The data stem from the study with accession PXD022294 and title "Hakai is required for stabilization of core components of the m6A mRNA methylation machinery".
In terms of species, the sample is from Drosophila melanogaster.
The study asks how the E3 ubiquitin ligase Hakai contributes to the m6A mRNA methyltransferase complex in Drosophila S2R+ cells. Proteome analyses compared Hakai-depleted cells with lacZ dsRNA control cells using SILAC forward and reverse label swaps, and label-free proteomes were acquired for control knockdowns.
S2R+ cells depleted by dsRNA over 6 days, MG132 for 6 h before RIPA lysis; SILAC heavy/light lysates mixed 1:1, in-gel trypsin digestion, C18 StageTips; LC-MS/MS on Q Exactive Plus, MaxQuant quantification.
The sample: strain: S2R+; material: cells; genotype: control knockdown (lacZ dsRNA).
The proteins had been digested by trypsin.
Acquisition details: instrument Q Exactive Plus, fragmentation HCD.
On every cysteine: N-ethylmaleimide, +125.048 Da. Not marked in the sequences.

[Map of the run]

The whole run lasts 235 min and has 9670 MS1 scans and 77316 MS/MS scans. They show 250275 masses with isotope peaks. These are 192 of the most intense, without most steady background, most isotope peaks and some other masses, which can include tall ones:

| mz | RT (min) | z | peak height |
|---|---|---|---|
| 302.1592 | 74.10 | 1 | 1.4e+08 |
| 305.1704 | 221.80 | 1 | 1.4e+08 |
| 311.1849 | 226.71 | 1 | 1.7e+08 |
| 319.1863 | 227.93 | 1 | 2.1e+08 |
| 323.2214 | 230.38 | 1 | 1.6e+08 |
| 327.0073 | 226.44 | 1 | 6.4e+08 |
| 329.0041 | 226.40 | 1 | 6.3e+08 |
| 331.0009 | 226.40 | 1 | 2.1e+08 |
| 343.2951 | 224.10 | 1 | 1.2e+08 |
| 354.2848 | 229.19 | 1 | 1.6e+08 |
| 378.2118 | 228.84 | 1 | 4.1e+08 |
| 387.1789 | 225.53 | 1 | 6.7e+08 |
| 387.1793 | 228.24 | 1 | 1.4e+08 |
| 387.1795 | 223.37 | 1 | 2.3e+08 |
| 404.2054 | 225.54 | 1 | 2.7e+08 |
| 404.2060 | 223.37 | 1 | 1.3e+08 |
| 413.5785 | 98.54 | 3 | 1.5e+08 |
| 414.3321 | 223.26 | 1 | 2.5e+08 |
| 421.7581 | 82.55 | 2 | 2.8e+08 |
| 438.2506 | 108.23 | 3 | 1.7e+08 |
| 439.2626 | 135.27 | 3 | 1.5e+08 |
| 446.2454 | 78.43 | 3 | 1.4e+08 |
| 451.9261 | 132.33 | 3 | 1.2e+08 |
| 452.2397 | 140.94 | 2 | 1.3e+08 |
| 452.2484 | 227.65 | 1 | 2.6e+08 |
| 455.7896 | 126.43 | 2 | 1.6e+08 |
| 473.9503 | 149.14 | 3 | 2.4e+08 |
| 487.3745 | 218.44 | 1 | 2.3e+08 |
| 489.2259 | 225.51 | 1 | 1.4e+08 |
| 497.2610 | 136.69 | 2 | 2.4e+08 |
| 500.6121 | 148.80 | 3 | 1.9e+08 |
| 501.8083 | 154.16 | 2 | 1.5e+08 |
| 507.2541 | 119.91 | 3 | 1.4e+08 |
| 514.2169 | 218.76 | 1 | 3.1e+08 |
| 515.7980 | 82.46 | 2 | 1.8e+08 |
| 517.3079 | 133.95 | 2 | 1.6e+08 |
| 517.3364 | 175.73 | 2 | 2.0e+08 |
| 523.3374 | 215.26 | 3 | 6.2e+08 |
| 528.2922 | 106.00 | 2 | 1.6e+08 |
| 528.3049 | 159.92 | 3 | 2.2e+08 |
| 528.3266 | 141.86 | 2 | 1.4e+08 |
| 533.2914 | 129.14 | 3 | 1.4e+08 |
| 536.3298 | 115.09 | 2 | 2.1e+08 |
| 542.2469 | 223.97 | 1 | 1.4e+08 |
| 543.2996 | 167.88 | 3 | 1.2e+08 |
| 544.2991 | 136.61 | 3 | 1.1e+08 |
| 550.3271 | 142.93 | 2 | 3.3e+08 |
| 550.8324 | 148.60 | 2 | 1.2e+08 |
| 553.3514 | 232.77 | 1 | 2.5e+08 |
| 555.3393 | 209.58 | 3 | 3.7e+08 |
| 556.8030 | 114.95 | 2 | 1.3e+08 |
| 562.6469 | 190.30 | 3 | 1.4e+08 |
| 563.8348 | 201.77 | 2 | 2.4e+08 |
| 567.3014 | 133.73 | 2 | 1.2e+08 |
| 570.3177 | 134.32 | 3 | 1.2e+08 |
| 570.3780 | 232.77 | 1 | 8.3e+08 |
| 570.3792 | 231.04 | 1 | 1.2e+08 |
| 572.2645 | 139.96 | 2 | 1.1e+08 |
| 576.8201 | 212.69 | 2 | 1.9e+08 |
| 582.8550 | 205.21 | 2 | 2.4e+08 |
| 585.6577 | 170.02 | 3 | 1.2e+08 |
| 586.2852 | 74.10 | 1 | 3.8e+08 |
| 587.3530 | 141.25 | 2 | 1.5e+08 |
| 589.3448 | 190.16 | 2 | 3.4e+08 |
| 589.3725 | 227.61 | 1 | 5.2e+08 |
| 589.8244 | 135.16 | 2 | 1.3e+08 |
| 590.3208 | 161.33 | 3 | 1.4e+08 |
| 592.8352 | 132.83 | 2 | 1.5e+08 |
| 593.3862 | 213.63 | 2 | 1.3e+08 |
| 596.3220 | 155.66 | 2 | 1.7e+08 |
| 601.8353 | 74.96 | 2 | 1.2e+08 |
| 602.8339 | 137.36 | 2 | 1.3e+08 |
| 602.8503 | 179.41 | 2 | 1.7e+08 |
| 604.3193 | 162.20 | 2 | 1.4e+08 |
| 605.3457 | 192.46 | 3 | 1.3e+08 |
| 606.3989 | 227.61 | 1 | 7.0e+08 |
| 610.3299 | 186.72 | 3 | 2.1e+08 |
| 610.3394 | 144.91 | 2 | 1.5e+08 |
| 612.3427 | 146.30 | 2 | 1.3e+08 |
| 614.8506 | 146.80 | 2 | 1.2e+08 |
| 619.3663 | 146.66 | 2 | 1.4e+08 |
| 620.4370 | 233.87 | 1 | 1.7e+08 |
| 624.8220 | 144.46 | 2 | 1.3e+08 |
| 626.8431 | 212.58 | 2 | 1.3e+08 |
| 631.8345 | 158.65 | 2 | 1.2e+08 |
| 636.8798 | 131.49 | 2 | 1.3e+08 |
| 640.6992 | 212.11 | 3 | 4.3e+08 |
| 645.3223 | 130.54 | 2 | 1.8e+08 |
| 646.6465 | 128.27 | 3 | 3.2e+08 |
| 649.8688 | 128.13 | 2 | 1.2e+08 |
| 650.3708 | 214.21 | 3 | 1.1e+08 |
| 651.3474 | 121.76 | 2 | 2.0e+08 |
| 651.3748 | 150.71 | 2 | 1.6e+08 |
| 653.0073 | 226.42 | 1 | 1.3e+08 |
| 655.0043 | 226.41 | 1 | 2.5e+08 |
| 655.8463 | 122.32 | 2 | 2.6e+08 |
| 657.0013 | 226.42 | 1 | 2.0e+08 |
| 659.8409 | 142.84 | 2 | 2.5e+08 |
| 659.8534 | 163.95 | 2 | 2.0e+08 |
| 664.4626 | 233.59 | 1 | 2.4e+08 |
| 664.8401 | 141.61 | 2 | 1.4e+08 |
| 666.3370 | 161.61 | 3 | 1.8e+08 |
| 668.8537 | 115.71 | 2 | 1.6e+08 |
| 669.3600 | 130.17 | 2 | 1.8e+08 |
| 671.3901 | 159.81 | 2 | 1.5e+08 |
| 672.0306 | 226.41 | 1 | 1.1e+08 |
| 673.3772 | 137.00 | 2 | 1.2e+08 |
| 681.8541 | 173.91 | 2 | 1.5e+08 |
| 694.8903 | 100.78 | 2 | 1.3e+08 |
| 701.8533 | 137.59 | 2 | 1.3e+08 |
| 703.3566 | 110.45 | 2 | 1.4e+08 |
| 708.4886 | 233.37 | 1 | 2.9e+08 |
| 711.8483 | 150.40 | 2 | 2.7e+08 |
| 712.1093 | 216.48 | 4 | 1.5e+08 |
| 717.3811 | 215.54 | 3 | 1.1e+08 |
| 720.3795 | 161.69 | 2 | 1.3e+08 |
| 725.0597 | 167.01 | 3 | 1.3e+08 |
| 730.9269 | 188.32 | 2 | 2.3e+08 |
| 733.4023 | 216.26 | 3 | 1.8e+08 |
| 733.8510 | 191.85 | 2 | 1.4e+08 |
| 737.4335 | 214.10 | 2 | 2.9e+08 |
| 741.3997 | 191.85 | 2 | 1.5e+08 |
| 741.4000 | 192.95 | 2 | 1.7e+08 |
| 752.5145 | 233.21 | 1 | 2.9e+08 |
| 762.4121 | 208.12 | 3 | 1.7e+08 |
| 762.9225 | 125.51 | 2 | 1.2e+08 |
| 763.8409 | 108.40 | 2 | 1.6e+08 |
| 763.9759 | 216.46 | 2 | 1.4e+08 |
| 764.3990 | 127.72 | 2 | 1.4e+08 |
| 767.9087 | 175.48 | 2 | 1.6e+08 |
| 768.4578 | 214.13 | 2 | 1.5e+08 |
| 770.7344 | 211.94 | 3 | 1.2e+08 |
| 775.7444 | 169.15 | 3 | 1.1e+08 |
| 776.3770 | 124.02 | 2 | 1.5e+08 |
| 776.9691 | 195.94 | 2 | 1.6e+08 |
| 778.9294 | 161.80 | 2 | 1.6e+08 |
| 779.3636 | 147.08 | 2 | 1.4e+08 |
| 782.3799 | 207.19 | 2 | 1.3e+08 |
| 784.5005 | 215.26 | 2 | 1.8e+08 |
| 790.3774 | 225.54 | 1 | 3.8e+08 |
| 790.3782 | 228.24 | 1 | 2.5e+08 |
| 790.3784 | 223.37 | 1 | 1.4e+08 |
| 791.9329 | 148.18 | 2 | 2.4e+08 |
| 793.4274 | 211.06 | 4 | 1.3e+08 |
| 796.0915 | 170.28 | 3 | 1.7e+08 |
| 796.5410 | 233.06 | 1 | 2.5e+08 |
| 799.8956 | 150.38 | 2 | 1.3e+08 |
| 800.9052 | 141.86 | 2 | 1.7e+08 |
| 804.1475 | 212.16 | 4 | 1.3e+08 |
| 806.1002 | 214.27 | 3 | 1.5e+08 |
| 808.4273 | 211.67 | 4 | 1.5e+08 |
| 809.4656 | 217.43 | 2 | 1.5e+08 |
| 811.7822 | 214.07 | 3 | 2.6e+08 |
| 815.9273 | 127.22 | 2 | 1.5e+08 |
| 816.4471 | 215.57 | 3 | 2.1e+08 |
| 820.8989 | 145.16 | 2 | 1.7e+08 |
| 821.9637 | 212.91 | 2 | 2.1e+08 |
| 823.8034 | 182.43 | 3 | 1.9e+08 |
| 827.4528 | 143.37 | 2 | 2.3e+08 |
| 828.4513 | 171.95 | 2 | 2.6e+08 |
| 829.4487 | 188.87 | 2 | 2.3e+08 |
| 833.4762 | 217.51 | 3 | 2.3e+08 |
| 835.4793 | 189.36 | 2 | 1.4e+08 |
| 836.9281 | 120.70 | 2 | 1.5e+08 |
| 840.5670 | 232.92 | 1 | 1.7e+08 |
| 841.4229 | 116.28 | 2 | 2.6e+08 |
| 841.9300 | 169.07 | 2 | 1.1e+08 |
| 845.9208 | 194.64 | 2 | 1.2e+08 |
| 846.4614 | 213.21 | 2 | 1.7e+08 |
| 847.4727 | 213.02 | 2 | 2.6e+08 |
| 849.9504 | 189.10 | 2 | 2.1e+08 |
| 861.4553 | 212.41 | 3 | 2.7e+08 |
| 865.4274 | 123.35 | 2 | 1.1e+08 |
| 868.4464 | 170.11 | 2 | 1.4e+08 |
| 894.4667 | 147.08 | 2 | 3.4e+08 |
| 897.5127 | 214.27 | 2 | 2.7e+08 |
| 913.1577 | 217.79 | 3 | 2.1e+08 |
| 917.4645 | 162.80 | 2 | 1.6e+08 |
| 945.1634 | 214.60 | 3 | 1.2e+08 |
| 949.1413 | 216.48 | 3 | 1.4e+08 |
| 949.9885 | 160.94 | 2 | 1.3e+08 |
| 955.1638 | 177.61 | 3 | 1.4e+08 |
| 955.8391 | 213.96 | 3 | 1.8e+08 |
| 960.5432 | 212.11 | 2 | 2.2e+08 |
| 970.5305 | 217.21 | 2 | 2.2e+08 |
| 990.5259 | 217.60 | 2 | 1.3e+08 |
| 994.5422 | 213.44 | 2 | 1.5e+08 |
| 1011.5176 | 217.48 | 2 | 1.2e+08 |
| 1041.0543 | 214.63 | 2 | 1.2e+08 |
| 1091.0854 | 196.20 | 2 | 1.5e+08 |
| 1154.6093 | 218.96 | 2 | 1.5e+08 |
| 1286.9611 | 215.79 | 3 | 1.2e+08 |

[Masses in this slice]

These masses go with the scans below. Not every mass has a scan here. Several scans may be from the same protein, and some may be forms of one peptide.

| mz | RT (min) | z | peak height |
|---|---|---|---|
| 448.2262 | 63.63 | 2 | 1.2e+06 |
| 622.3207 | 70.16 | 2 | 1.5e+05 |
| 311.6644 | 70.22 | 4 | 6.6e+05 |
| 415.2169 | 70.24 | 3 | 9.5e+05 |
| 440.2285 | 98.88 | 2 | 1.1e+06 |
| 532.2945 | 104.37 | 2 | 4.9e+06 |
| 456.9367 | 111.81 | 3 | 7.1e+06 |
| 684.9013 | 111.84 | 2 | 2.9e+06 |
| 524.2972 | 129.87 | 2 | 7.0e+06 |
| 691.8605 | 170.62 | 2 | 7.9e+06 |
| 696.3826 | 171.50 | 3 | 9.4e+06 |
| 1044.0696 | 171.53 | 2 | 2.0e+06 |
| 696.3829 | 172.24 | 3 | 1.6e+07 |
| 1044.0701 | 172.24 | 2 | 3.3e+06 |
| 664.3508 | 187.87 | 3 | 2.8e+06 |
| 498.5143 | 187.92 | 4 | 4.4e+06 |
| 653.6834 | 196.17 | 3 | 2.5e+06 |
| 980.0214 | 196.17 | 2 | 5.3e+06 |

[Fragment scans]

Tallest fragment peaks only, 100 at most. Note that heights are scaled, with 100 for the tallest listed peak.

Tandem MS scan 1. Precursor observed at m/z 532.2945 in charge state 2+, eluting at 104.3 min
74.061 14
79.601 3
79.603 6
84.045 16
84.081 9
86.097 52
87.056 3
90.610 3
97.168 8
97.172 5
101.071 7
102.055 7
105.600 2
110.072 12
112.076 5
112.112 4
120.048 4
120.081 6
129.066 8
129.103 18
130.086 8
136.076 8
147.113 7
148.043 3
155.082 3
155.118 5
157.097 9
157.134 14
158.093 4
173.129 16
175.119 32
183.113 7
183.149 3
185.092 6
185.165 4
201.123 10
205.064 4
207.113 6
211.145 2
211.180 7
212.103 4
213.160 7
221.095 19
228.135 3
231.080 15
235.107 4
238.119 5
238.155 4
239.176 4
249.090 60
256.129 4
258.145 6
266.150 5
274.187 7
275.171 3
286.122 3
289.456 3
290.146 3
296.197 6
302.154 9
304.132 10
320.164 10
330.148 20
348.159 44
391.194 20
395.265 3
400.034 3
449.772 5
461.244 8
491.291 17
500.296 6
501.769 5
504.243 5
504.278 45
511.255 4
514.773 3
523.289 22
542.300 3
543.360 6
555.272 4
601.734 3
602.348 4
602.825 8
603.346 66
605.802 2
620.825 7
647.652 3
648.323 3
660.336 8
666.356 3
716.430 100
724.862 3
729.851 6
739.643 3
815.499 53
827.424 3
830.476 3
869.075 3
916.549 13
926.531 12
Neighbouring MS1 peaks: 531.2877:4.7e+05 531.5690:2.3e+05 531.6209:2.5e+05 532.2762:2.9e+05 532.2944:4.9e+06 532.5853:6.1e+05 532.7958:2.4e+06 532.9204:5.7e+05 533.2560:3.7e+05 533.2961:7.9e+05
Identified fragments: {"y1 +R": 175.119, "y2 +D": 290.146, "y3 +T": 391.194, "y4 +L": 504.278, "y5 +V": 603.346, "y6 +L": 716.430, "y7 +V": 815.499, "y8 +T": 916.549, "b2 +M[Oxidation]T": 249.090, "b3 +V": 348.159, "b4 +L": 461.244, "y1-NH3": 158.093, "y8-H2O²⁺": 449.772, "b2-CH4SO": 185.092, "b2-H2O": 231.080, "b3-H2O": 330.148, "b5-H2O": 542.300, "a1": 120.048, "a2": 221.095, "a3": 320.164, "parent-CH4SO²⁺": 500.296, "parent-H2O²⁺": 523.289, "internal TV-CO": 173.129, "internal TV-H2O": 183.113, "internal VL-CO": 185.165, "internal TV": 201.123, "internal VL": 213.160, "imm(T)": 74.061, "imm(L/I)": 86.097}
Match: M[Oxidation]TVLVLTDR (confidence 99%)

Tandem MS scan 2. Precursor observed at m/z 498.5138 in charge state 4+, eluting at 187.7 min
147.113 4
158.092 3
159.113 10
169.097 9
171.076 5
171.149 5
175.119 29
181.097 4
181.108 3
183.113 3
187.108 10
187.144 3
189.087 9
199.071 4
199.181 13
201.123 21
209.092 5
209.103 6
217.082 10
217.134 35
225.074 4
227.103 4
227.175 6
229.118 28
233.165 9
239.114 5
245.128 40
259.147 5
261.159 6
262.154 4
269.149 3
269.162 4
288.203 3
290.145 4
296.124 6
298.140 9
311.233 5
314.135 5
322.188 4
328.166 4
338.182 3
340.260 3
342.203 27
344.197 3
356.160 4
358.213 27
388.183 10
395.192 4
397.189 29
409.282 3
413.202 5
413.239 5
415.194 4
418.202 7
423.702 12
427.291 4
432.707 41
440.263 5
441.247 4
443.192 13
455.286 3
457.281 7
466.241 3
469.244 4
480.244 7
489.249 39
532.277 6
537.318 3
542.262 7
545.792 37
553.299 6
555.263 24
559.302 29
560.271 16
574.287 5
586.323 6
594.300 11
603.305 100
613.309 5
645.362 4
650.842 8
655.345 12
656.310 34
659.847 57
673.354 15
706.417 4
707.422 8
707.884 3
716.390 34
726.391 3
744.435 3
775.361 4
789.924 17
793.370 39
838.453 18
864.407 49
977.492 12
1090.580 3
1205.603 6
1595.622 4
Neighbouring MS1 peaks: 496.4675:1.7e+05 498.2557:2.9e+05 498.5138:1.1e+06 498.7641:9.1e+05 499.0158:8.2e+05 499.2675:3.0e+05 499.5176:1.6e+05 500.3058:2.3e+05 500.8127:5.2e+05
Identified fragments: {"y1 +R": 175.119, "y2 +D": 290.145, "y3 +Q": 418.202, "y4 +H": 555.263, "y5 +T": 656.310, "y6 +H": 793.370, "y6²⁺": 397.189, "y7 +A": 864.407, "y7²⁺": 432.707, "y8 +I": 977.492, "y8²⁺": 489.249, "y9 +L": 1090.580, "y9²⁺": 545.792, "y10 +D": 1205.603, "y10²⁺": 603.305, "y11²⁺ +I": 659.847, "y12²⁺ +L": 716.390, "y13²⁺ +F": 789.924, "y14²⁺ +P": 838.453, "y14³⁺": 559.302, "b2 +VS": 187.108, "b4 +EP": 413.202, "b5 +F": 560.271, "b6 +L": 673.354, "y1-NH3": 158.092, "y6-H2O": 775.361, "y6-H2O²⁺": 388.183, "y7-H2O²⁺": 423.702, "y8-H2O²⁺": 480.244, "y10-H2O²⁺": 594.300, "y11-H2O²⁺": 650.842, "b2-H2O": 169.097, "b3-H2O": 298.140, "b4-H2O": 395.192, "b5-H2O": 542.262, "b6-H2O": 655.345, "a2": 159.113, "a5": 532.277, "a6": 645.362, "internal AH-CO": 181.108, "internal SE-CO": 189.087, "internal SE-H2O": 199.071, "internal LI-CO": 199.181, "internal ID-CO": 201.123, "internal EP-H2O": 209.092, "internal AH": 209.103, "internal SE": 217.082, "internal PF-CO": 217.134, "internal EP": 227.103, "internal LI": 227.175, "internal ID": 229.118, "internal FL-CO": 233.165, "internal HT": 239.114, "internal PF": 245.128, "internal FL": 261.159, "internal SEP-H2O": 296.124, "internal SEP": 314.135, "internal IAH": 322.188, "internal LID": 342.203, "internal PFL": 358.213, "internal DLIA": 413.239, "internal LIDL": 455.286, "internal PFLID": 586.323}
Match: VSEPFLIDLIAHTHQDR (confidence 99%)

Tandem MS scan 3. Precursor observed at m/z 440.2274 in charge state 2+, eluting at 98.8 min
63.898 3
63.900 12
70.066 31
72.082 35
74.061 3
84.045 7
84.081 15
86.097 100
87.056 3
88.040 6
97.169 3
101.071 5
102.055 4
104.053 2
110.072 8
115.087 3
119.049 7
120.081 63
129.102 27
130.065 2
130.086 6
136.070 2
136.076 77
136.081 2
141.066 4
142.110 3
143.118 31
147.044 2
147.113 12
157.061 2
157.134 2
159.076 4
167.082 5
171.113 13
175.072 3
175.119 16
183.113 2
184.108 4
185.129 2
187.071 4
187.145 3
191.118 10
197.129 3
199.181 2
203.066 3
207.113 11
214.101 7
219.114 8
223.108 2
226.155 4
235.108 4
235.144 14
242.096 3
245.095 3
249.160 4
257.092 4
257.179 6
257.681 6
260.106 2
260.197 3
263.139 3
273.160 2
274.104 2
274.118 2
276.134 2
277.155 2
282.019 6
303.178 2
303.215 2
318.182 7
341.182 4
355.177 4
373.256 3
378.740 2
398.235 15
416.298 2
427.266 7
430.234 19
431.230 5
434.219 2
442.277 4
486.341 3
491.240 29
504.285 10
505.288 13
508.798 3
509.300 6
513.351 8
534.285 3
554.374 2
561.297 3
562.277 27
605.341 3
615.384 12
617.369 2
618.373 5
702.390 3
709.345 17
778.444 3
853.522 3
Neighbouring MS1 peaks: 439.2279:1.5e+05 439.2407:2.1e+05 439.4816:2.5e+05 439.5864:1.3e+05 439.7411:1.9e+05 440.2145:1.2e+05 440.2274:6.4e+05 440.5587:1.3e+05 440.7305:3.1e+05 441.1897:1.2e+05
Identified fragments: {"y1 +R": 175.119, "y2 +Q": 303.178, "y3 +M": 434.219, "y4 +G": 491.240, "y5 +A": 562.277, "y6 +F": 709.345, "y6²⁺": 355.177, "b2 +GL": 171.113, "b3 +F": 318.182, "a2": 143.118, "internal AGM": 260.106, "internal FAG": 276.134, "imm(Q-NH3)": 84.045, "imm(L/I)": 86.097, "imm(Q)": 101.071, "imm(M)": 104.053, "imm(F)": 120.081}
Match: GLFAGMQR (confidence 99%)

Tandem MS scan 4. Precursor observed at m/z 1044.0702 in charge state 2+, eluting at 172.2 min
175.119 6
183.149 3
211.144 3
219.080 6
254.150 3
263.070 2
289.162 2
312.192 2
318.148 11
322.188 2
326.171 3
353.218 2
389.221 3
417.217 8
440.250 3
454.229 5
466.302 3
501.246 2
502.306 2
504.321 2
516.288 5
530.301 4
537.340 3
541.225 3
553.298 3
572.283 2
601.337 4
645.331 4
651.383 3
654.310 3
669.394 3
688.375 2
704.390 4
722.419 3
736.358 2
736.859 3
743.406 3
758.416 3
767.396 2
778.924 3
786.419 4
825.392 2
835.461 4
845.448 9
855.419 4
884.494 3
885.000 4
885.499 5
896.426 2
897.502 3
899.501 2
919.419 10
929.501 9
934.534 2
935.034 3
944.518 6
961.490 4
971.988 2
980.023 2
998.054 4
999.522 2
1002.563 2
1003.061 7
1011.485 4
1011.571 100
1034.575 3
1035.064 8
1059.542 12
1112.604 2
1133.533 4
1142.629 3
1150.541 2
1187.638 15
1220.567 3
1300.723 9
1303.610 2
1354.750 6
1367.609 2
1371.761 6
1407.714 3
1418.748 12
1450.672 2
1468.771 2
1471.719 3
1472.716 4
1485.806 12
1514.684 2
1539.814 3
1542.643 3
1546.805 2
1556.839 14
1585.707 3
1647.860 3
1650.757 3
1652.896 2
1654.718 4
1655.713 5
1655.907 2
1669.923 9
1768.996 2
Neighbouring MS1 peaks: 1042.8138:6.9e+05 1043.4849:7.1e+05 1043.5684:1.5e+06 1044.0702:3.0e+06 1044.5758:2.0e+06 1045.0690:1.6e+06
Identified fragments: {"y1 +R": 175.119, "y2 +N": 289.162, "y4 +NI": 516.288, "y5 +E": 645.331, "y6 +L": 758.416, "y7 +S": 845.448, "y8 +V": 944.518, "y9 +D": 1059.542, "y10 +K": 1187.638, "y11 +I": 1300.723, "y12 +A": 1371.761, "y13 +N": 1485.806, "y13²⁺": 743.406, "y14 +A": 1556.839, "y14²⁺": 778.924, "y15 +L": 1669.923, "y15²⁺": 835.461, "y16 +V": 1768.996, "y16²⁺": 885.000, "y17²⁺ +V": 934.534, "b2 +AM[Oxidation]": 219.080, "b3 +V": 318.148, "b4 +V": 417.217, "b5 +L": 530.301, "b6 +A": 601.337, "b8 +NA": 786.419, "b9 +I": 899.501, "b11 +KD": 1142.629, "y13-NH3": 1468.771, "y14-NH3": 1539.814, "y15-NH3": 1652.896, "b3-CH4SO": 254.150, "b4-CH4SO": 353.218, "b5-CH4SO": 466.302, "b6-CH4SO": 537.340, "b7-CH4SO": 651.383, "b8-CH4SO": 722.419, "a4": 389.221, "a5": 502.306, "parent-CH4SO²⁺": 1011.571, "parent-H2O²⁺": 1034.575, "parent-NH3²⁺": 1035.064, "y16²⁺ isotope": 885.499, "y17²⁺ isotope": 935.034}
Match: AM[Oxidation]VVLANAIKDVSLENINR picked at isotope +1 (confidence 90%)
Likely also present: DVLDHGPETSVDM[Oxidation]ELPLDQVPNDADIM[Oxidation]K (3+), giving y8 919.419, b11 1150.541, y13 1471.719, b15 1654.718

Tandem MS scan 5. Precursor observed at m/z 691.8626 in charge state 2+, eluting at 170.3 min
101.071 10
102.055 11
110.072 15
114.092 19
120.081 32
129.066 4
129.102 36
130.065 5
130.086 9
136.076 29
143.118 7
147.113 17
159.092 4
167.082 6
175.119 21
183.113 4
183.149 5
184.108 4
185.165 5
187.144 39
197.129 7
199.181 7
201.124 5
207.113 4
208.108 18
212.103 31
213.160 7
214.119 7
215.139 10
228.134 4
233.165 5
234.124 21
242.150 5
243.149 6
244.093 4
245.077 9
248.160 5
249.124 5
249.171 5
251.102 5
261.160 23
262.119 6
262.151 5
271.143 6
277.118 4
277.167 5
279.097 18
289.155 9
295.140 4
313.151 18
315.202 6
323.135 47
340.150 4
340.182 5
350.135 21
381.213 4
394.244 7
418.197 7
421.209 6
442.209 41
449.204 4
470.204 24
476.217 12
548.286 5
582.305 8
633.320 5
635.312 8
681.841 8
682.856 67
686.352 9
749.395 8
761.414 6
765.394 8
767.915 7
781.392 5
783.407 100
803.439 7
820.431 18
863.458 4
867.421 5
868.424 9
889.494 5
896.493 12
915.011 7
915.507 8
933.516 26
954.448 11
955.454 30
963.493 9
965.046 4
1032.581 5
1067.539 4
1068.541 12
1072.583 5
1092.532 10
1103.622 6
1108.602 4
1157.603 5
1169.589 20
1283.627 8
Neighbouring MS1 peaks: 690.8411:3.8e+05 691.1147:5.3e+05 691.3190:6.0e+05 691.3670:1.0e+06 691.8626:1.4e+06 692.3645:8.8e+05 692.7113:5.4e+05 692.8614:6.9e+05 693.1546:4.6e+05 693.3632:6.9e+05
Identified fragments: {"y1 +K": 147.113, "y2 +T": 248.160, "y3 +C": 476.217, "y5 +PI": 686.352, "y6 +P": 783.407, "y7 +L": 896.493, "y9 +NF": 1157.603, "y1-H2O": 129.102, "y1-NH3": 130.086, "y6-H2O": 765.394, "b2-H2O": 208.108, "b3-NH3": 323.135, "b4-NH3": 470.204, "b5-H2O": 582.305, "b8-H2O": 889.494, "a1": 101.071, "parent-H2O²⁺": 682.856, "imm(F)": 120.081}
Match: QPNFLPPICTK (confidence 99%)
Likely also present: YDAVLANLEFAR (2+), giving y1 175.119, b2 279.097, b3 350.135, b4 449.204, b6 633.320, y6 749.395, y7 820.431, y8 933.516, y9 1032.581, y10 1103.622

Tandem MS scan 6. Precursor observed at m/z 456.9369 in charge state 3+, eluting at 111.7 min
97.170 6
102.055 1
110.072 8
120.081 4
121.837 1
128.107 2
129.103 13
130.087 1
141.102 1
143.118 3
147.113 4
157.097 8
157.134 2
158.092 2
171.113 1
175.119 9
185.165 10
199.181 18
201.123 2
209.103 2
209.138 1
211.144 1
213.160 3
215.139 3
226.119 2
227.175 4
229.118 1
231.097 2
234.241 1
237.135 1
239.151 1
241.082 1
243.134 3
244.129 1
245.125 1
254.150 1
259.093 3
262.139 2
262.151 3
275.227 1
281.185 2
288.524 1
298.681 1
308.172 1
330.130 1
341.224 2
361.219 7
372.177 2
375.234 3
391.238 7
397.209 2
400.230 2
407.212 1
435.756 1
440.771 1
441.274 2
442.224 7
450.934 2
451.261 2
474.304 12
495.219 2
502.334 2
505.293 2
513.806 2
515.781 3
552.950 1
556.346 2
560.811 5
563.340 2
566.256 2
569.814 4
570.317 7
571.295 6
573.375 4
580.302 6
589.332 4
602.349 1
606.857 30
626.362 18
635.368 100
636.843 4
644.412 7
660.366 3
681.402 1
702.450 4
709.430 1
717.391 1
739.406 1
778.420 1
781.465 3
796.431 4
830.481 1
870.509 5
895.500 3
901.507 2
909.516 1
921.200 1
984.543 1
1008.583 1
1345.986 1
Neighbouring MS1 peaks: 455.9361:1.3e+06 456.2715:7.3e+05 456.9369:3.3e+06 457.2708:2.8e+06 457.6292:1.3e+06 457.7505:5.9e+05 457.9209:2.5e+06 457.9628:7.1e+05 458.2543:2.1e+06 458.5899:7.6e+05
Identified fragments: {"y1 +R": 175.119, "y2 +S": 262.151, "y3 +V": 361.219, "y4 +L": 474.304, "y5 +D": 589.332, "y6 +A": 660.366, "y8 +PI": 870.509, "y8²⁺": 435.756, "y9²⁺ +R": 513.806, "y10²⁺ +V": 563.340, "y11²⁺ +S": 606.857, "y12²⁺ +G": 635.368, "b2 +VG": 157.097, "b3 +S": 244.129, "b6²⁺ +VRP": 298.681, "b7 +I": 709.430, "b9 +AD": 895.500, "b10 +L": 1008.583, "y1-NH3": 158.092, "y2-NH3": 245.125, "y9-NH3²⁺": 505.293, "y12-H2O²⁺": 626.362, "b3-H2O": 226.119, "a2": 129.103, "parent-H2O³⁺": 450.934, "parent-NH3³⁺": 451.261, "internal LV-CO": 185.165, "internal DL-CO": 201.123, "internal PI": 211.144, "internal LV": 213.160, "internal DL": 229.118, "internal PIAD": 397.209, "internal GSVR": 400.230}
Match: VGSVRPIADLVSR (confidence 99%)

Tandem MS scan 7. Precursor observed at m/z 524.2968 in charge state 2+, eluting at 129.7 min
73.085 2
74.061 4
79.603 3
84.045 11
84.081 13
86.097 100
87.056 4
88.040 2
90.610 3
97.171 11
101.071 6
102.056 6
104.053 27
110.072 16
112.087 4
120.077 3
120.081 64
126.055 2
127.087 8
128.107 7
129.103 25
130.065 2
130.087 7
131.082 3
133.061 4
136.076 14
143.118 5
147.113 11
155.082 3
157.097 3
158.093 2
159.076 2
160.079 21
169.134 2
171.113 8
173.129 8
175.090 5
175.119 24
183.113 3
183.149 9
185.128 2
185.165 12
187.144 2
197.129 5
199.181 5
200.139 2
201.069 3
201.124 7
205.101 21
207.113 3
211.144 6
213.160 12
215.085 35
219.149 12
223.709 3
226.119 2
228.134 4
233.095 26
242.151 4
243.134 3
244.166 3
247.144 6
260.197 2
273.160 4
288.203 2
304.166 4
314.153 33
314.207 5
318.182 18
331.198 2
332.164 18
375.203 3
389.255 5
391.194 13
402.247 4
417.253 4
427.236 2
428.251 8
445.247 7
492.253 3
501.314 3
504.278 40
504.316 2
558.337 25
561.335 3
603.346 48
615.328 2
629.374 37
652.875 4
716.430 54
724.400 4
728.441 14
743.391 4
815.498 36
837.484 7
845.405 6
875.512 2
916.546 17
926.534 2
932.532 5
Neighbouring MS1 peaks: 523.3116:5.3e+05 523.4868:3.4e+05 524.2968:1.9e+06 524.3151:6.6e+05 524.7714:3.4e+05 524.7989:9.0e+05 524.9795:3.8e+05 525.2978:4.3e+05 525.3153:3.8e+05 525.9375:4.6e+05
Compared with scan 1, the neutral mass is about 16.00 Da lighter. Recurring here: that scan's y1, y3, y4, y5, y6, y7 and y8. Shifted by that mass: scan 1's b2 to 233.095, b3 to 332.164, b4 to 445.247.
Identified fragments: {"y1 +R": 175.119, "y3 +TD": 391.194, "y4 +L": 504.278, "y5 +V": 603.346, "y6 +L": 716.430, "y7 +V": 815.498, "y8 +T": 916.546, "b2 +MT": 233.095, "b3 +V": 332.164, "b4 +L": 445.247, "y1-NH3": 158.093, "b2-H2O": 215.085, "b3-H2O": 314.153, "b4-H2O": 427.236, "a2": 205.101, "a3": 304.166, "a4": 417.253, "internal TV-CO": 173.129, "internal TV-H2O": 183.113, "internal VL-CO": 185.165, "internal TV": 201.124, "internal VL": 213.160, "internal TVL": 314.207, "imm(T)": 74.061, "imm(L/I)": 86.097, "imm(D)": 88.040, "imm(M)": 104.053, "imm(R-NH3)": 112.087}
Match: MTVLVLTDR (confidence 99%)

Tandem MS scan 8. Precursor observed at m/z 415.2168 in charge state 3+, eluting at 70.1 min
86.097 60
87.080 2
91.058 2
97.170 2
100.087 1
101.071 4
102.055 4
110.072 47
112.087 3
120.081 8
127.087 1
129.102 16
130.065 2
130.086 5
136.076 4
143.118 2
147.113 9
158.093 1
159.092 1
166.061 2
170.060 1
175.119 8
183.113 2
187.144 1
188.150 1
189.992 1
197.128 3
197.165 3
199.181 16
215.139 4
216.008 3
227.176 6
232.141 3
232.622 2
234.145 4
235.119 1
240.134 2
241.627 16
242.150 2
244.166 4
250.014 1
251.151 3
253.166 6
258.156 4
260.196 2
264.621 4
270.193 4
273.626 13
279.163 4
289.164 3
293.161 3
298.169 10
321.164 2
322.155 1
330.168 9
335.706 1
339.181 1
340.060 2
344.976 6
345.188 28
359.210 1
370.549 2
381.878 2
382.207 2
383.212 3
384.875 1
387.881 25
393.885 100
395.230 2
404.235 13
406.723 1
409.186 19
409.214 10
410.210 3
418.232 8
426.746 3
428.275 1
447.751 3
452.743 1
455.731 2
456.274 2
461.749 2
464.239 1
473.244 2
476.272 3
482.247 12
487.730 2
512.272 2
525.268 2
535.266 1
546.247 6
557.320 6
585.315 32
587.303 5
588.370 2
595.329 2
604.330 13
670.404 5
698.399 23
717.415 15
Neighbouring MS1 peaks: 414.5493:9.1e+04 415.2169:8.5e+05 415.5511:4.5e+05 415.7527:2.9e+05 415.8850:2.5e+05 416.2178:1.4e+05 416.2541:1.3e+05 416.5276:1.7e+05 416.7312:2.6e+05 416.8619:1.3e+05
Identified fragments: {"y1 +R": 175.119, "y2 +M[Oxidation]": 322.155, "y3 +S": 409.186, "y4 +H": 546.247, "y4²⁺": 273.626, "y5²⁺ +L": 330.168, "y7²⁺ +WE": 487.730, "b2 +LR": 270.193, "b3 +W": 456.274, "b4 +E": 585.315, "b4²⁺": 293.161, "b5 +L": 698.399, "b6²⁺ +H": 418.232, "b7²⁺ +S": 461.749, "b8²⁺ +M[Oxidation]": 535.266, "y1-NH3": 158.093, "y2-CH4SO": 258.156, "y3-CH4SO": 345.188, "y4-CH4SO": 482.247, "y4-CH4SO²⁺": 241.627, "y4-H2O²⁺": 264.621, "y5-CH4SO": 595.329, "y5-CH4SO²⁺": 298.169, "y5-H2O²⁺": 321.164, "y7-CH4SO²⁺": 455.731, "b2-NH3": 253.166, "b2-NH3²⁺": 127.087, "b7-H2O²⁺": 452.743, "a3": 428.275, "a4": 557.320, "a5": 670.404, "parent-CH4SO³⁺": 393.885, "parent-H2O³⁺": 409.214, "imm(L/I)": 86.097, "imm(E)": 102.055, "imm(H)": 110.072, "imm(R-NH3)": 112.087, "imm(W)": 159.092}
Match: LRWELHSM[Oxidation]R (confidence 99%)

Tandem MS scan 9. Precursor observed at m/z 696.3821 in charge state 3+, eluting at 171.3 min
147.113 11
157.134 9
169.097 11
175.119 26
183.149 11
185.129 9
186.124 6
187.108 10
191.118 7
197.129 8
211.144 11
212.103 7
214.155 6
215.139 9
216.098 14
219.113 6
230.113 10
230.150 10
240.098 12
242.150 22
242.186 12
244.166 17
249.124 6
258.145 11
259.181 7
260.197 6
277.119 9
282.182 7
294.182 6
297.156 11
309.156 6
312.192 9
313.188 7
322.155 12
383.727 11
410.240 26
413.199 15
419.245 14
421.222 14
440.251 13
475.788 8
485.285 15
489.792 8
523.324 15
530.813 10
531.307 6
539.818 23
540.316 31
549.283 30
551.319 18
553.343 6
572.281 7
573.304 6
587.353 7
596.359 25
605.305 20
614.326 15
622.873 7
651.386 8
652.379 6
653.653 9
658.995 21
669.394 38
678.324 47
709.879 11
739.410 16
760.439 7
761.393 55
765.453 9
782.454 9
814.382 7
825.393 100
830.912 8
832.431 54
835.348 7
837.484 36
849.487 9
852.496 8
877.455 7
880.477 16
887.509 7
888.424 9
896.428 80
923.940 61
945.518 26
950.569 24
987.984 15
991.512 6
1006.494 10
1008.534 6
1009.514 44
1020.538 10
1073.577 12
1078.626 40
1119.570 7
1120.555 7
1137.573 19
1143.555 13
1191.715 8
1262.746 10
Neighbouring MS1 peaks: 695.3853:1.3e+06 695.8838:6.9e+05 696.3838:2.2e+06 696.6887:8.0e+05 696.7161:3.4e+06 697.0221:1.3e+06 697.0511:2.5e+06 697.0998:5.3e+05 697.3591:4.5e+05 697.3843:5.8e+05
Identified fragments: {"y1 +R": 175.119, "y2 +M[Oxidation]": 322.155, "y3 +V": 421.222, "y4 +Q": 549.283, "y5 +E": 678.324, "y6 +F": 825.393, "y6²⁺": 413.199, "y7 +A": 896.428, "y8 +L": 1009.514, "y9 +Q": 1137.573, "y12²⁺ +PAL": 709.879, "b2 +KT": 230.150, "b6": 669.394, "b7²⁺ +P": 383.727, "b8 +A": 837.484, "b8²⁺": 419.245, "b9 +L": 950.569, "b9²⁺": 475.788, "b10 +Q": 1078.626, "b10²⁺": 539.818, "b11 +L": 1191.715, "b11²⁺": 596.359, "b12 +A": 1262.746, "y4-CH4SO": 485.285, "y5-CH4SO": 614.326, "y6-CH4SO": 761.393, "y7-CH4SO": 832.431, "y8-CH4SO": 945.518, "y8-H2O": 991.512, "y9-CH4SO": 1073.577, "y9-H2O": 1119.570, "y9-NH3": 1120.555, "b5-H2O": 523.324, "b6-H2O": 651.386, "b8-H2O²⁺": 410.240, "b10-H2O²⁺": 530.813, "b10-NH3²⁺": 531.307, "b11-H2O²⁺": 587.353, "b12-H2O²⁺": 622.873, "internal AL-CO": 157.134, "internal PA": 169.097, "internal PL-CO": 183.149, "internal AL": 185.129, "internal AF-CO": 191.118, "internal LT-H2O": 197.129, "internal PL": 211.144, "internal TQ-H2O": 212.103, "internal LQ-CO": 214.155, "internal LT": 215.139, "internal AF": 219.113, "internal TQ": 230.113, "internal LQ": 242.150, "internal FE-CO": 249.124, "internal FE": 277.119, "internal PAL": 282.182, "internal TPL-H2O": 294.182, "internal QPA": 297.156, "internal TPL": 312.192, "internal ALQ": 313.188, "internal PLTQ": 440.251}
Match: KTPLTQPALQLAFEQVM[Oxidation]R (confidence 99%)

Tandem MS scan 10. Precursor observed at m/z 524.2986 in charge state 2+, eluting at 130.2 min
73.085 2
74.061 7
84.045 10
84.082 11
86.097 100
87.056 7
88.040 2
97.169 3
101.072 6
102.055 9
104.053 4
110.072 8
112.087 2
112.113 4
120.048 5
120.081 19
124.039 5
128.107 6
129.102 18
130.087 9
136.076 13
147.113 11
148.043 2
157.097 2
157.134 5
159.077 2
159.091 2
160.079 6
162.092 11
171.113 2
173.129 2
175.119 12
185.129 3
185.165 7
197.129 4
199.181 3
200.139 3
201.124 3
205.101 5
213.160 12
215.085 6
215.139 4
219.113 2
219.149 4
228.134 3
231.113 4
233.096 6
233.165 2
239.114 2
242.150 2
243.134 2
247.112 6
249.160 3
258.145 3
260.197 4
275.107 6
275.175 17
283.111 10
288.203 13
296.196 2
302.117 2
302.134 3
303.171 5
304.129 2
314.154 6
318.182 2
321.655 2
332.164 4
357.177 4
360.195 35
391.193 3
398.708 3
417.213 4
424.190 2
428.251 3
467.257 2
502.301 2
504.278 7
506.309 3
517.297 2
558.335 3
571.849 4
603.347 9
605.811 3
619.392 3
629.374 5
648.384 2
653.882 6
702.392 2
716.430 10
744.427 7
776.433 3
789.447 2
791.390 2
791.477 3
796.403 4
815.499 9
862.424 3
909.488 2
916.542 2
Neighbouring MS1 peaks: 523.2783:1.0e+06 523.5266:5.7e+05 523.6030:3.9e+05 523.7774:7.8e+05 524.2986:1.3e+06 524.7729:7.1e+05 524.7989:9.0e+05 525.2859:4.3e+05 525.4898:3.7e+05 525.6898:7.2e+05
The same precursor as scan 7 and at about the same time. Shared peaks include that scan's b3, y1, y3, y4, y5, y6, y7 and y8.
Identified fragments: {"y1 +R": 175.119, "y3 +TD": 391.193, "y4 +L": 504.278, "y5 +V": 603.347, "y6 +L": 716.430, "y7 +V": 815.499, "y8 +T": 916.542, "b2 +MT": 233.096, "b3 +V": 332.164, "b2-H2O": 215.085, "b3-H2O": 314.154, "a2": 205.101, "imm(T)": 74.061, "imm(L/I)": 86.097, "imm(D)": 88.040, "imm(M)": 104.053, "imm(R-NH3)": 112.087}
Match: MTVLVLTDR (confidence 99%)

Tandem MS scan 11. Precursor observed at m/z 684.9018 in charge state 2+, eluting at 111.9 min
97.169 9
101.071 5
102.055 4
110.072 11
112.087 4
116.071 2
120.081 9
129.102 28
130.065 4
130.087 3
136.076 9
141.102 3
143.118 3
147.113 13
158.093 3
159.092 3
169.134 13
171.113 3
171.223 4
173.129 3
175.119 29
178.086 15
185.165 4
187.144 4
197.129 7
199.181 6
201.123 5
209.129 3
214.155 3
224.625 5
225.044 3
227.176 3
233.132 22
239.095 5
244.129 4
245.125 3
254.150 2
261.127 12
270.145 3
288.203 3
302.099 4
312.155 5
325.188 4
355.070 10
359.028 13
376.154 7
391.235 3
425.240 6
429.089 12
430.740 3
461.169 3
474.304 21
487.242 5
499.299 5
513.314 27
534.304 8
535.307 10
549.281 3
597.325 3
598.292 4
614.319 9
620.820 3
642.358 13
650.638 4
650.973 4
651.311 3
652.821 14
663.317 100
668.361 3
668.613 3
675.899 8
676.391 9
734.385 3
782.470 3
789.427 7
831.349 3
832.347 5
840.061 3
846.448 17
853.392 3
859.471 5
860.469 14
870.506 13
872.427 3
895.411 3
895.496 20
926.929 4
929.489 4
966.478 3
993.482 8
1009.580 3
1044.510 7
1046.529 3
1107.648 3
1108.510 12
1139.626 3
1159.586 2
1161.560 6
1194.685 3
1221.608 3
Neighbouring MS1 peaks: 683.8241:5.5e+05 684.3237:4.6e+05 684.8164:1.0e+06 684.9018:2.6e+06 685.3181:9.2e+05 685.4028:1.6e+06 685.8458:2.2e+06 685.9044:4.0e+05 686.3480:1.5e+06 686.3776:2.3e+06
The same neutral mass as scan 6, at another charge and at about the same time. The peaks in common include that scan's b3, b9, y1, y4 and y8.
Identified fragments: {"y1 +R": 175.119, "y4 +LVS": 474.304, "y8": 870.506, "b3 +VGS": 244.129, "b5 +VR": 499.299, "b9": 895.496, "b11 +LV": 1107.648, "b12 +S": 1194.685, "y1-NH3": 158.093, "y2-NH3": 245.125, "y6-H2O": 642.358, "y9-NH3": 1009.580, "b4-H2O": 325.188, "a2": 129.102, "parent-H2O²⁺": 675.899, "parent-NH3²⁺": 676.391, "imm(R-NH3)": 112.087}
Match: VGSVRPIADLVSR (confidence 90%)

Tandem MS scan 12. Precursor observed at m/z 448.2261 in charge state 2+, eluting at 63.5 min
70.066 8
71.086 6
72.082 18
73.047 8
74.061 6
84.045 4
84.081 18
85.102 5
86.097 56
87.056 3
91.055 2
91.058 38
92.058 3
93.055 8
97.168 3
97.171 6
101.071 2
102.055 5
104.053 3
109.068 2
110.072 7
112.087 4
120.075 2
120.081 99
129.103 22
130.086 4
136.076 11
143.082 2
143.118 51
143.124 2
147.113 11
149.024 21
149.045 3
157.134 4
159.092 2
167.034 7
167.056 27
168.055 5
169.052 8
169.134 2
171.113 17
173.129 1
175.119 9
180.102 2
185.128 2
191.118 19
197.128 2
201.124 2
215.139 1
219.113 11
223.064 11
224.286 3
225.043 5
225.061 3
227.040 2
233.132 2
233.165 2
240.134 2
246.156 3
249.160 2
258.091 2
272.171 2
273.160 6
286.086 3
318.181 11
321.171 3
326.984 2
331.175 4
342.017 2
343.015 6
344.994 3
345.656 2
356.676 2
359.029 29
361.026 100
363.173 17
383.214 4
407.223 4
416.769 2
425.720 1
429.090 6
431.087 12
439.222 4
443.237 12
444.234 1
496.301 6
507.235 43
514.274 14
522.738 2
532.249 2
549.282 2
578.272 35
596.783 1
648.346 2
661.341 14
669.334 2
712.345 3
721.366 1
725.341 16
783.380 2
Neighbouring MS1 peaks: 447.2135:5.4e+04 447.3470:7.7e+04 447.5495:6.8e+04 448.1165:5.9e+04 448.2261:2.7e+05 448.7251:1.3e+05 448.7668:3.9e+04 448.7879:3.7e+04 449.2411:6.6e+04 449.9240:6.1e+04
Compared with scan 3, this peptide measures about 16.00 Da heavier. Shared peaks include scan 3's b2, b3 and y1. Moved by the same mass, divided by the ion's charge: that scan's y4 to 507.235, y5 to 578.272, y6 to 725.341, y6²⁺ to 363.173.
Identified fragments: {"y1 +R": 175.119, "y4 +GM[Oxidation]Q": 507.235, "y5 +A": 578.272, "y6 +F": 725.341, "y6²⁺": 363.173, "b2 +GL": 171.113, "b3 +F": 318.181, "y4-CH4SO": 443.237, "y5-CH4SO": 514.274, "y6-CH4SO": 661.341, "y6-CH4SO²⁺": 331.175, "a2": 143.118, "parent-H2O²⁺": 439.222, "imm(Q-NH3)": 84.045, "imm(L/I)": 86.097, "imm(Q)": 101.071, "imm(M)": 104.053, "imm(R-NH3)": 112.087, "imm(F)": 120.081}
Match: GLFAGM[Oxidation]QR (confidence 90%)

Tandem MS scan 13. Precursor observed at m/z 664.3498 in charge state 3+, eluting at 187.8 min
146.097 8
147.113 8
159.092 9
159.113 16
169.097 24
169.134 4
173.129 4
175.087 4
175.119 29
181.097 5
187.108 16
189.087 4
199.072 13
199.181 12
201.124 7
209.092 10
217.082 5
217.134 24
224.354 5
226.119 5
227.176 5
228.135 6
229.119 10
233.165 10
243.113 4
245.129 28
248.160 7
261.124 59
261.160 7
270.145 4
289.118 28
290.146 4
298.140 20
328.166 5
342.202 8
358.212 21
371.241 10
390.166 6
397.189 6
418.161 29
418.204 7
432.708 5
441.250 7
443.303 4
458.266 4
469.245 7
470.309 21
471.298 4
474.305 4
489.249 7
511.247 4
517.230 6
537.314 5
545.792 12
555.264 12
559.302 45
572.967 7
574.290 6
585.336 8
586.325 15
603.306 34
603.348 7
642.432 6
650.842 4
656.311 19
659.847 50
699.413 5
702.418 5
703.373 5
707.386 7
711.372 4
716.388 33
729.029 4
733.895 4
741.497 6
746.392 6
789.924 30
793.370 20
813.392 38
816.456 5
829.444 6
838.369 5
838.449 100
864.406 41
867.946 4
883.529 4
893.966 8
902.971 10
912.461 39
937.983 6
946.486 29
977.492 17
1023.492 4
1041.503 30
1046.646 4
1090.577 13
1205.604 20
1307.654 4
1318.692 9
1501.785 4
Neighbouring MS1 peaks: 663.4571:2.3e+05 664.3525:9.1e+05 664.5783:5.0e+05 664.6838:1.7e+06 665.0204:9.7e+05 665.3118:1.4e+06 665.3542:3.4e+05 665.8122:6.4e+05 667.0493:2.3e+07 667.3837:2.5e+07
The same neutral mass as scan 2, in a different charge state and at about the same time. Shared peaks include that scan's y9²⁺, y10, y10²⁺, y11²⁺, y12²⁺, y13²⁺, y14²⁺ and y14³⁺.
Identified fragments: {"y1 +R": 175.119, "y2 +D": 290.146, "y3 +Q": 418.204, "y4 +H": 555.264, "y5 +T": 656.311, "y6 +H": 793.370, "y6²⁺": 397.189, "y7 +A": 864.406, "y7²⁺": 432.708, "y8 +I": 977.492, "y8²⁺": 489.249, "y9 +L": 1090.577, "y9²⁺": 545.792, "y10 +D": 1205.604, "y10²⁺": 603.306, "y11 +I": 1318.692, "y11²⁺": 659.847, "y12²⁺ +L": 716.388, "y13²⁺ +F": 789.924, "y14²⁺ +P": 838.449, "y14³⁺": 559.302, "y15²⁺ +E": 902.971, "y16²⁺ +S": 946.486, "b2 +VS": 187.108, "y11-H2O²⁺": 650.842, "y12-H2O²⁺": 707.386, "y14-H2O²⁺": 829.444, "y15-H2O²⁺": 893.966, "b2-H2O": 169.097, "b3-H2O": 298.140, "a2": 159.113, "internal SE-CO": 189.087, "internal SE-H2O": 199.072, "internal LI-CO": 199.181, "internal ID-CO": 201.124, "internal SE": 217.082, "internal PF-CO": 217.134, "internal LI": 227.176, "internal ID": 229.119, "internal FL-CO": 233.165, "internal PF": 245.129, "internal FL": 261.160, "internal LID": 342.202, "internal PFL": 358.212, "internal PFLI": 471.298, "internal PFLID": 586.325, "internal PFLIDL": 699.413}
Match: VSEPFLIDLIAHTHQDR (confidence 99%)

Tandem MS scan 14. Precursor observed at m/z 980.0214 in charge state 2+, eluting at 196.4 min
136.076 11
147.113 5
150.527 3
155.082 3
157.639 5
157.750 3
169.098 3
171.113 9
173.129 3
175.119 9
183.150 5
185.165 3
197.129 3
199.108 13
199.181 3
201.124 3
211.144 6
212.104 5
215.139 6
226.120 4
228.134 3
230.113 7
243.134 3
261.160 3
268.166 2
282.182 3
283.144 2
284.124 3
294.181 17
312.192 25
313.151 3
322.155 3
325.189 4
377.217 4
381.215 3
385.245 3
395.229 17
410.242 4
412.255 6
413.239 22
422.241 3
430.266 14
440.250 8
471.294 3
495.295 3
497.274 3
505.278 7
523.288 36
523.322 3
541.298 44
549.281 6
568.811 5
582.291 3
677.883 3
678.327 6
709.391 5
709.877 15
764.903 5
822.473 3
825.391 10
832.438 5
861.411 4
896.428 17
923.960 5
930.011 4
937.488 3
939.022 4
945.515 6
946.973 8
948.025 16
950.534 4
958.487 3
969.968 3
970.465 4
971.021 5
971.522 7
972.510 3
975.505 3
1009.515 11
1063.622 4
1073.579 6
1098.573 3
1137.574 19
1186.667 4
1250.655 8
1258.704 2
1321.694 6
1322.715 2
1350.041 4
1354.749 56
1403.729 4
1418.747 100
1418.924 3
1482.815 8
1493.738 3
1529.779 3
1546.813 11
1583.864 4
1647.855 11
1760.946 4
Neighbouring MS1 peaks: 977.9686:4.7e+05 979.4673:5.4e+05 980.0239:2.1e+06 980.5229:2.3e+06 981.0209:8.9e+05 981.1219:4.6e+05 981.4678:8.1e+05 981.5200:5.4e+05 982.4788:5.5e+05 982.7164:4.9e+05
Compared with scan 9, the neutral mass is about 128.10 Da lighter. Shared peaks include scan 9's y2, y4, y5, y6, y7, y8, y9 and y12²⁺. Shifted by that mass: that scan's b6 to 541.298 (b5 here), b8 to 709.391 (b7 here), b9 to 822.473 (b8 here), b10 to 950.534 (b9 here), b11 to 1063.622 (b10 here).
Identified fragments: {"y1 +R": 175.119, "y2 +M[Oxidation]": 322.155, "y4 +QV": 549.281, "y5 +E": 678.327, "y6 +F": 825.391, "y7 +A": 896.428, "y8 +L": 1009.515, "y9 +Q": 1137.574, "y10 +L": 1250.655, "y11 +A": 1321.694, "y12 +P": 1418.747, "y12²⁺": 709.877, "y13 +Q": 1546.813, "y14 +T": 1647.855, "y15 +L": 1760.946, "b2 +TP": 199.108, "b3 +L": 312.192, "b4 +T": 413.239, "b5 +Q": 541.298, "b7 +PA": 709.391, "b8 +L": 822.473, "b9 +Q": 950.534, "b10 +L": 1063.622, "y8-CH4SO": 945.515, "y9-CH4SO": 1073.579, "y12-CH4SO": 1354.749, "y13-CH4SO": 1482.815, "y13-NH3": 1529.779, "y13-H2O²⁺": 764.903, "y14-CH4SO": 1583.864, "b3-H2O": 294.181, "b4-H2O": 395.229, "b5-H2O": 523.288, "a2": 171.113, "a4": 385.245, "parent-CH4SO²⁺": 948.025, "parent-H2O²⁺": 971.021, "internal PA": 169.098, "internal PL-CO": 183.150, "internal LT-H2O": 197.129, "internal PL": 211.144, "internal TQ-H2O": 212.104, "internal LT": 215.139, "internal QP": 226.120, "internal QV": 228.134, "internal TQ": 230.113, "internal PAL": 282.182, "internal QPAL": 410.242, "internal PLTQ": 440.250, "internal PALQL": 523.322, "parent-H2O²⁺ isotope": 971.522}
Match: TPLTQPALQLAFEQVM[Oxidation]R (confidence 99%)

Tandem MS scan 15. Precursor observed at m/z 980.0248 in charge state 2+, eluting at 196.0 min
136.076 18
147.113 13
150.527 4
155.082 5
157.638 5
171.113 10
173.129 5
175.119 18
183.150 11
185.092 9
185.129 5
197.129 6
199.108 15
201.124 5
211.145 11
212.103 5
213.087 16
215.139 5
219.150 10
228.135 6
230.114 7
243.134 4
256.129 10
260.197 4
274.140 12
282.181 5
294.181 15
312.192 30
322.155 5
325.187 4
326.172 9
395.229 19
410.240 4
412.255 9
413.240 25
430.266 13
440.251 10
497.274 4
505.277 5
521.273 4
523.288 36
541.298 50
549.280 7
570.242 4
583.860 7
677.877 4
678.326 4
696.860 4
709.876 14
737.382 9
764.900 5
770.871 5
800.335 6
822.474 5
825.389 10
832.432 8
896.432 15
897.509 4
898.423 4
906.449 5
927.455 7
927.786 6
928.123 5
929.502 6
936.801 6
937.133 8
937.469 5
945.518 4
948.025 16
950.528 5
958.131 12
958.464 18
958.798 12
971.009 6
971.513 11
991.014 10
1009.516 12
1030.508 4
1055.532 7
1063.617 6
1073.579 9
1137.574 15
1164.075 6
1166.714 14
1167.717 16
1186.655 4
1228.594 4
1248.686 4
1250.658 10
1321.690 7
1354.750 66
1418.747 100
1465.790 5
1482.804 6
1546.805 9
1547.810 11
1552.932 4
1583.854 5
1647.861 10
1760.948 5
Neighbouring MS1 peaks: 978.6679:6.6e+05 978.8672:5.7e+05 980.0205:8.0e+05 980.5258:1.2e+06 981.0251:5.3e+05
The same precursor as scan 14 and at about the same time. Shared peaks include that scan's y9, y10, y11, y12, y12²⁺, y13, y14 and y15.
Identified fragments: {"y1 +R": 175.119, "y2 +M[Oxidation]": 322.155, "y4 +QV": 549.280, "y5 +E": 678.326, "y6 +F": 825.389, "y7 +A": 896.432, "y8 +L": 1009.516, "y9 +Q": 1137.574, "y10 +L": 1250.658, "y11 +A": 1321.690, "y12 +P": 1418.747, "y12²⁺": 709.876, "y13 +Q": 1546.805, "y14 +T": 1647.861, "y15 +L": 1760.948, "y16²⁺ +P": 929.502, "b2 +TP": 199.108, "b3 +L": 312.192, "b4 +T": 413.240, "b5 +Q": 541.298, "b8 +PAL": 822.474, "b9 +Q": 950.528, "b10 +L": 1063.617, "y7-CH4SO": 832.432, "y8-CH4SO": 945.518, "y9-CH4SO": 1073.579, "y10-CH4SO": 1186.655, "y12-CH4SO": 1354.750, "y12-CH4SO²⁺": 677.877, "y13-CH4SO": 1482.804, "y13-H2O²⁺": 764.900, "y14-CH4SO": 1583.854, "b3-H2O": 294.181, "b4-H2O": 395.229, "b5-H2O": 523.288, "a2": 171.113, "parent-CH4SO²⁺": 948.025, "parent-H2O²⁺": 971.009, "parent-NH3²⁺": 971.513, "internal PL-CO": 183.150, "internal AL": 185.129, "internal LT-H2O": 197.129, "internal PL": 211.145, "internal TQ-H2O": 212.103, "internal LT": 215.139, "internal QV": 228.135, "internal TQ": 230.114, "internal PAL": 282.181, "internal QPAL": 410.240, "internal PLTQ": 440.251, "y13 isotope": 1547.810}
Match: TPLTQPALQLAFEQVM[Oxidation]R (confidence 99%)

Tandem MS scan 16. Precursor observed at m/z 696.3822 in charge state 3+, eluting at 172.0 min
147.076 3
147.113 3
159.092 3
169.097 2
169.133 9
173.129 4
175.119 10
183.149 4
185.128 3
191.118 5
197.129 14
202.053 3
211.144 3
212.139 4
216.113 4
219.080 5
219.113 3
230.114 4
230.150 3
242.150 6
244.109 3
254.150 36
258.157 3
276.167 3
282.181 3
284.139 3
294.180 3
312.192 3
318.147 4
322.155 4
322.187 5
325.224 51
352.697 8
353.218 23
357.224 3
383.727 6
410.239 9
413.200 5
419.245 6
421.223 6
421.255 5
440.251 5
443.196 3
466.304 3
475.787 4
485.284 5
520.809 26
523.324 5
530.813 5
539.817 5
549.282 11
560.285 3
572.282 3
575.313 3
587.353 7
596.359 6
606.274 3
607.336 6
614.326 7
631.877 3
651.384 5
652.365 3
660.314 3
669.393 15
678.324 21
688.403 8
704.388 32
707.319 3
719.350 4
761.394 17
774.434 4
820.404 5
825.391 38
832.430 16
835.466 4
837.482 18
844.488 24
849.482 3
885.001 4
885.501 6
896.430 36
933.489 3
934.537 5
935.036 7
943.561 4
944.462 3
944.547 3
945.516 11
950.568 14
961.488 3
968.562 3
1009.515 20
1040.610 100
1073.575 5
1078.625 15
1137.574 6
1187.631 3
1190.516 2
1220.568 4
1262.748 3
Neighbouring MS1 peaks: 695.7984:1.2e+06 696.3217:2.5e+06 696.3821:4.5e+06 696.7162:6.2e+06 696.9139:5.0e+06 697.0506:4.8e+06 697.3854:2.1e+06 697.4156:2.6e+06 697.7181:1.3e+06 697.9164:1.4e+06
The same precursor as scan 9. The peaks in common include scan 9's y3, y4, y5, y6, y6²⁺, y7, y8 and y9.
Identified fragments: {"y1 +R": 175.119, "y2 +M[Oxidation]": 322.155, "y3 +V": 421.223, "y4 +Q": 549.282, "y5 +E": 678.324, "y6 +F": 825.391, "y6²⁺": 413.200, "y7 +A": 896.430, "y8 +L": 1009.515, "y9 +Q": 1137.574, "b2 +KT": 230.150, "b6": 669.393, "b7²⁺ +P": 383.727, "b8 +A": 837.482, "b8²⁺": 419.245, "b9 +L": 950.568, "b9²⁺": 475.787, "b10 +Q": 1078.625, "b10²⁺": 539.817, "b11²⁺ +L": 596.359, "b12 +A": 1262.748, "b12²⁺": 631.877, "y2-CH4SO": 258.157, "y3-CH4SO": 357.224, "y4-CH4SO": 485.284, "y5-CH4SO": 614.326, "y5-H2O": 660.314, "y6-CH4SO": 761.394, "y7-CH4SO": 832.430, "y8-CH4SO": 945.516, "y9-CH4SO": 1073.575, "y9-H2O²⁺": 560.285, "b2-H2O": 212.139, "b5-H2O": 523.324, "b6-H2O": 651.384, "b6-NH3": 652.365, "b8-H2O²⁺": 410.239, "b10-H2O²⁺": 530.813, "b11-H2O²⁺": 587.353, "internal PAL": 282.181, "internal TPL-H2O": 294.180, "internal TPL": 312.192, "internal PLTQ": 440.251}
Match: KTPLTQPALQLAFEQVM[Oxidation]R (confidence 99%)

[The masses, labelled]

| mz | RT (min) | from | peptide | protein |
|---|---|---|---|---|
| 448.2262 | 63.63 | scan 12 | GLFAGM[Oxidation]QR | Ube4B |
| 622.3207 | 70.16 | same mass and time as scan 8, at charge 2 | LRWELHSM[Oxidation]R | Ube4B |
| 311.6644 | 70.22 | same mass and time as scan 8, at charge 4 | LRWELHSM[Oxidation]R | Ube4B |
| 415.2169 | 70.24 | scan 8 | LRWELHSM[Oxidation]R | Ube4B |
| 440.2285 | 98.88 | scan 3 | GLFAGMQR | Ube4B |
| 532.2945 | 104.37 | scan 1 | M[Oxidation]TVLVLTDR | Ube4B |
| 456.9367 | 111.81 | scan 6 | VGSVRPIADLVSR | Ube4B |
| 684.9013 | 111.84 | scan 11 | VGSVRPIADLVSR | Ube4B |
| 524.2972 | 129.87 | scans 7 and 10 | MTVLVLTDR | Ube4B |
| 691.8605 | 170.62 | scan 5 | QPNFLPPICTK | Ube4B |
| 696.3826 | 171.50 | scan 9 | KTPLTQPALQLAFEQVM[Oxidation]R | Ube4B |
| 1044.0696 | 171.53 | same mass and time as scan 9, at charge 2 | KTPLTQPALQLAFEQVM[Oxidation]R | Ube4B |
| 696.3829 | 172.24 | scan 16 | KTPLTQPALQLAFEQVM[Oxidation]R | Ube4B |
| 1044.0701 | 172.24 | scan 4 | AM[Oxidation]VVLANAIKDVSLENINR picked at isotope +1 | bsf |
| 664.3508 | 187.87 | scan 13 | VSEPFLIDLIAHTHQDR | Ube4B |
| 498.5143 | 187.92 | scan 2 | VSEPFLIDLIAHTHQDR | Ube4B |
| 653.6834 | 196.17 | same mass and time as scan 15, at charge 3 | TPLTQPALQLAFEQVM[Oxidation]R | Ube4B |
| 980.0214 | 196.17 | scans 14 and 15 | TPLTQPALQLAFEQVM[Oxidation]R | Ube4B |

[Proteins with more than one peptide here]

- Scans 1, 2, 3, 5, 6, 7, 8, 9, 10, 11, 12, 13, 14, 15 and 16: 8 peptides of Ubiquitin conjugation factor E4 B (Ube4B, Q9VK44). These scans cover residues 367-393, 416-432, 445-452, 475-498 and 543-551 of its 1217 residues.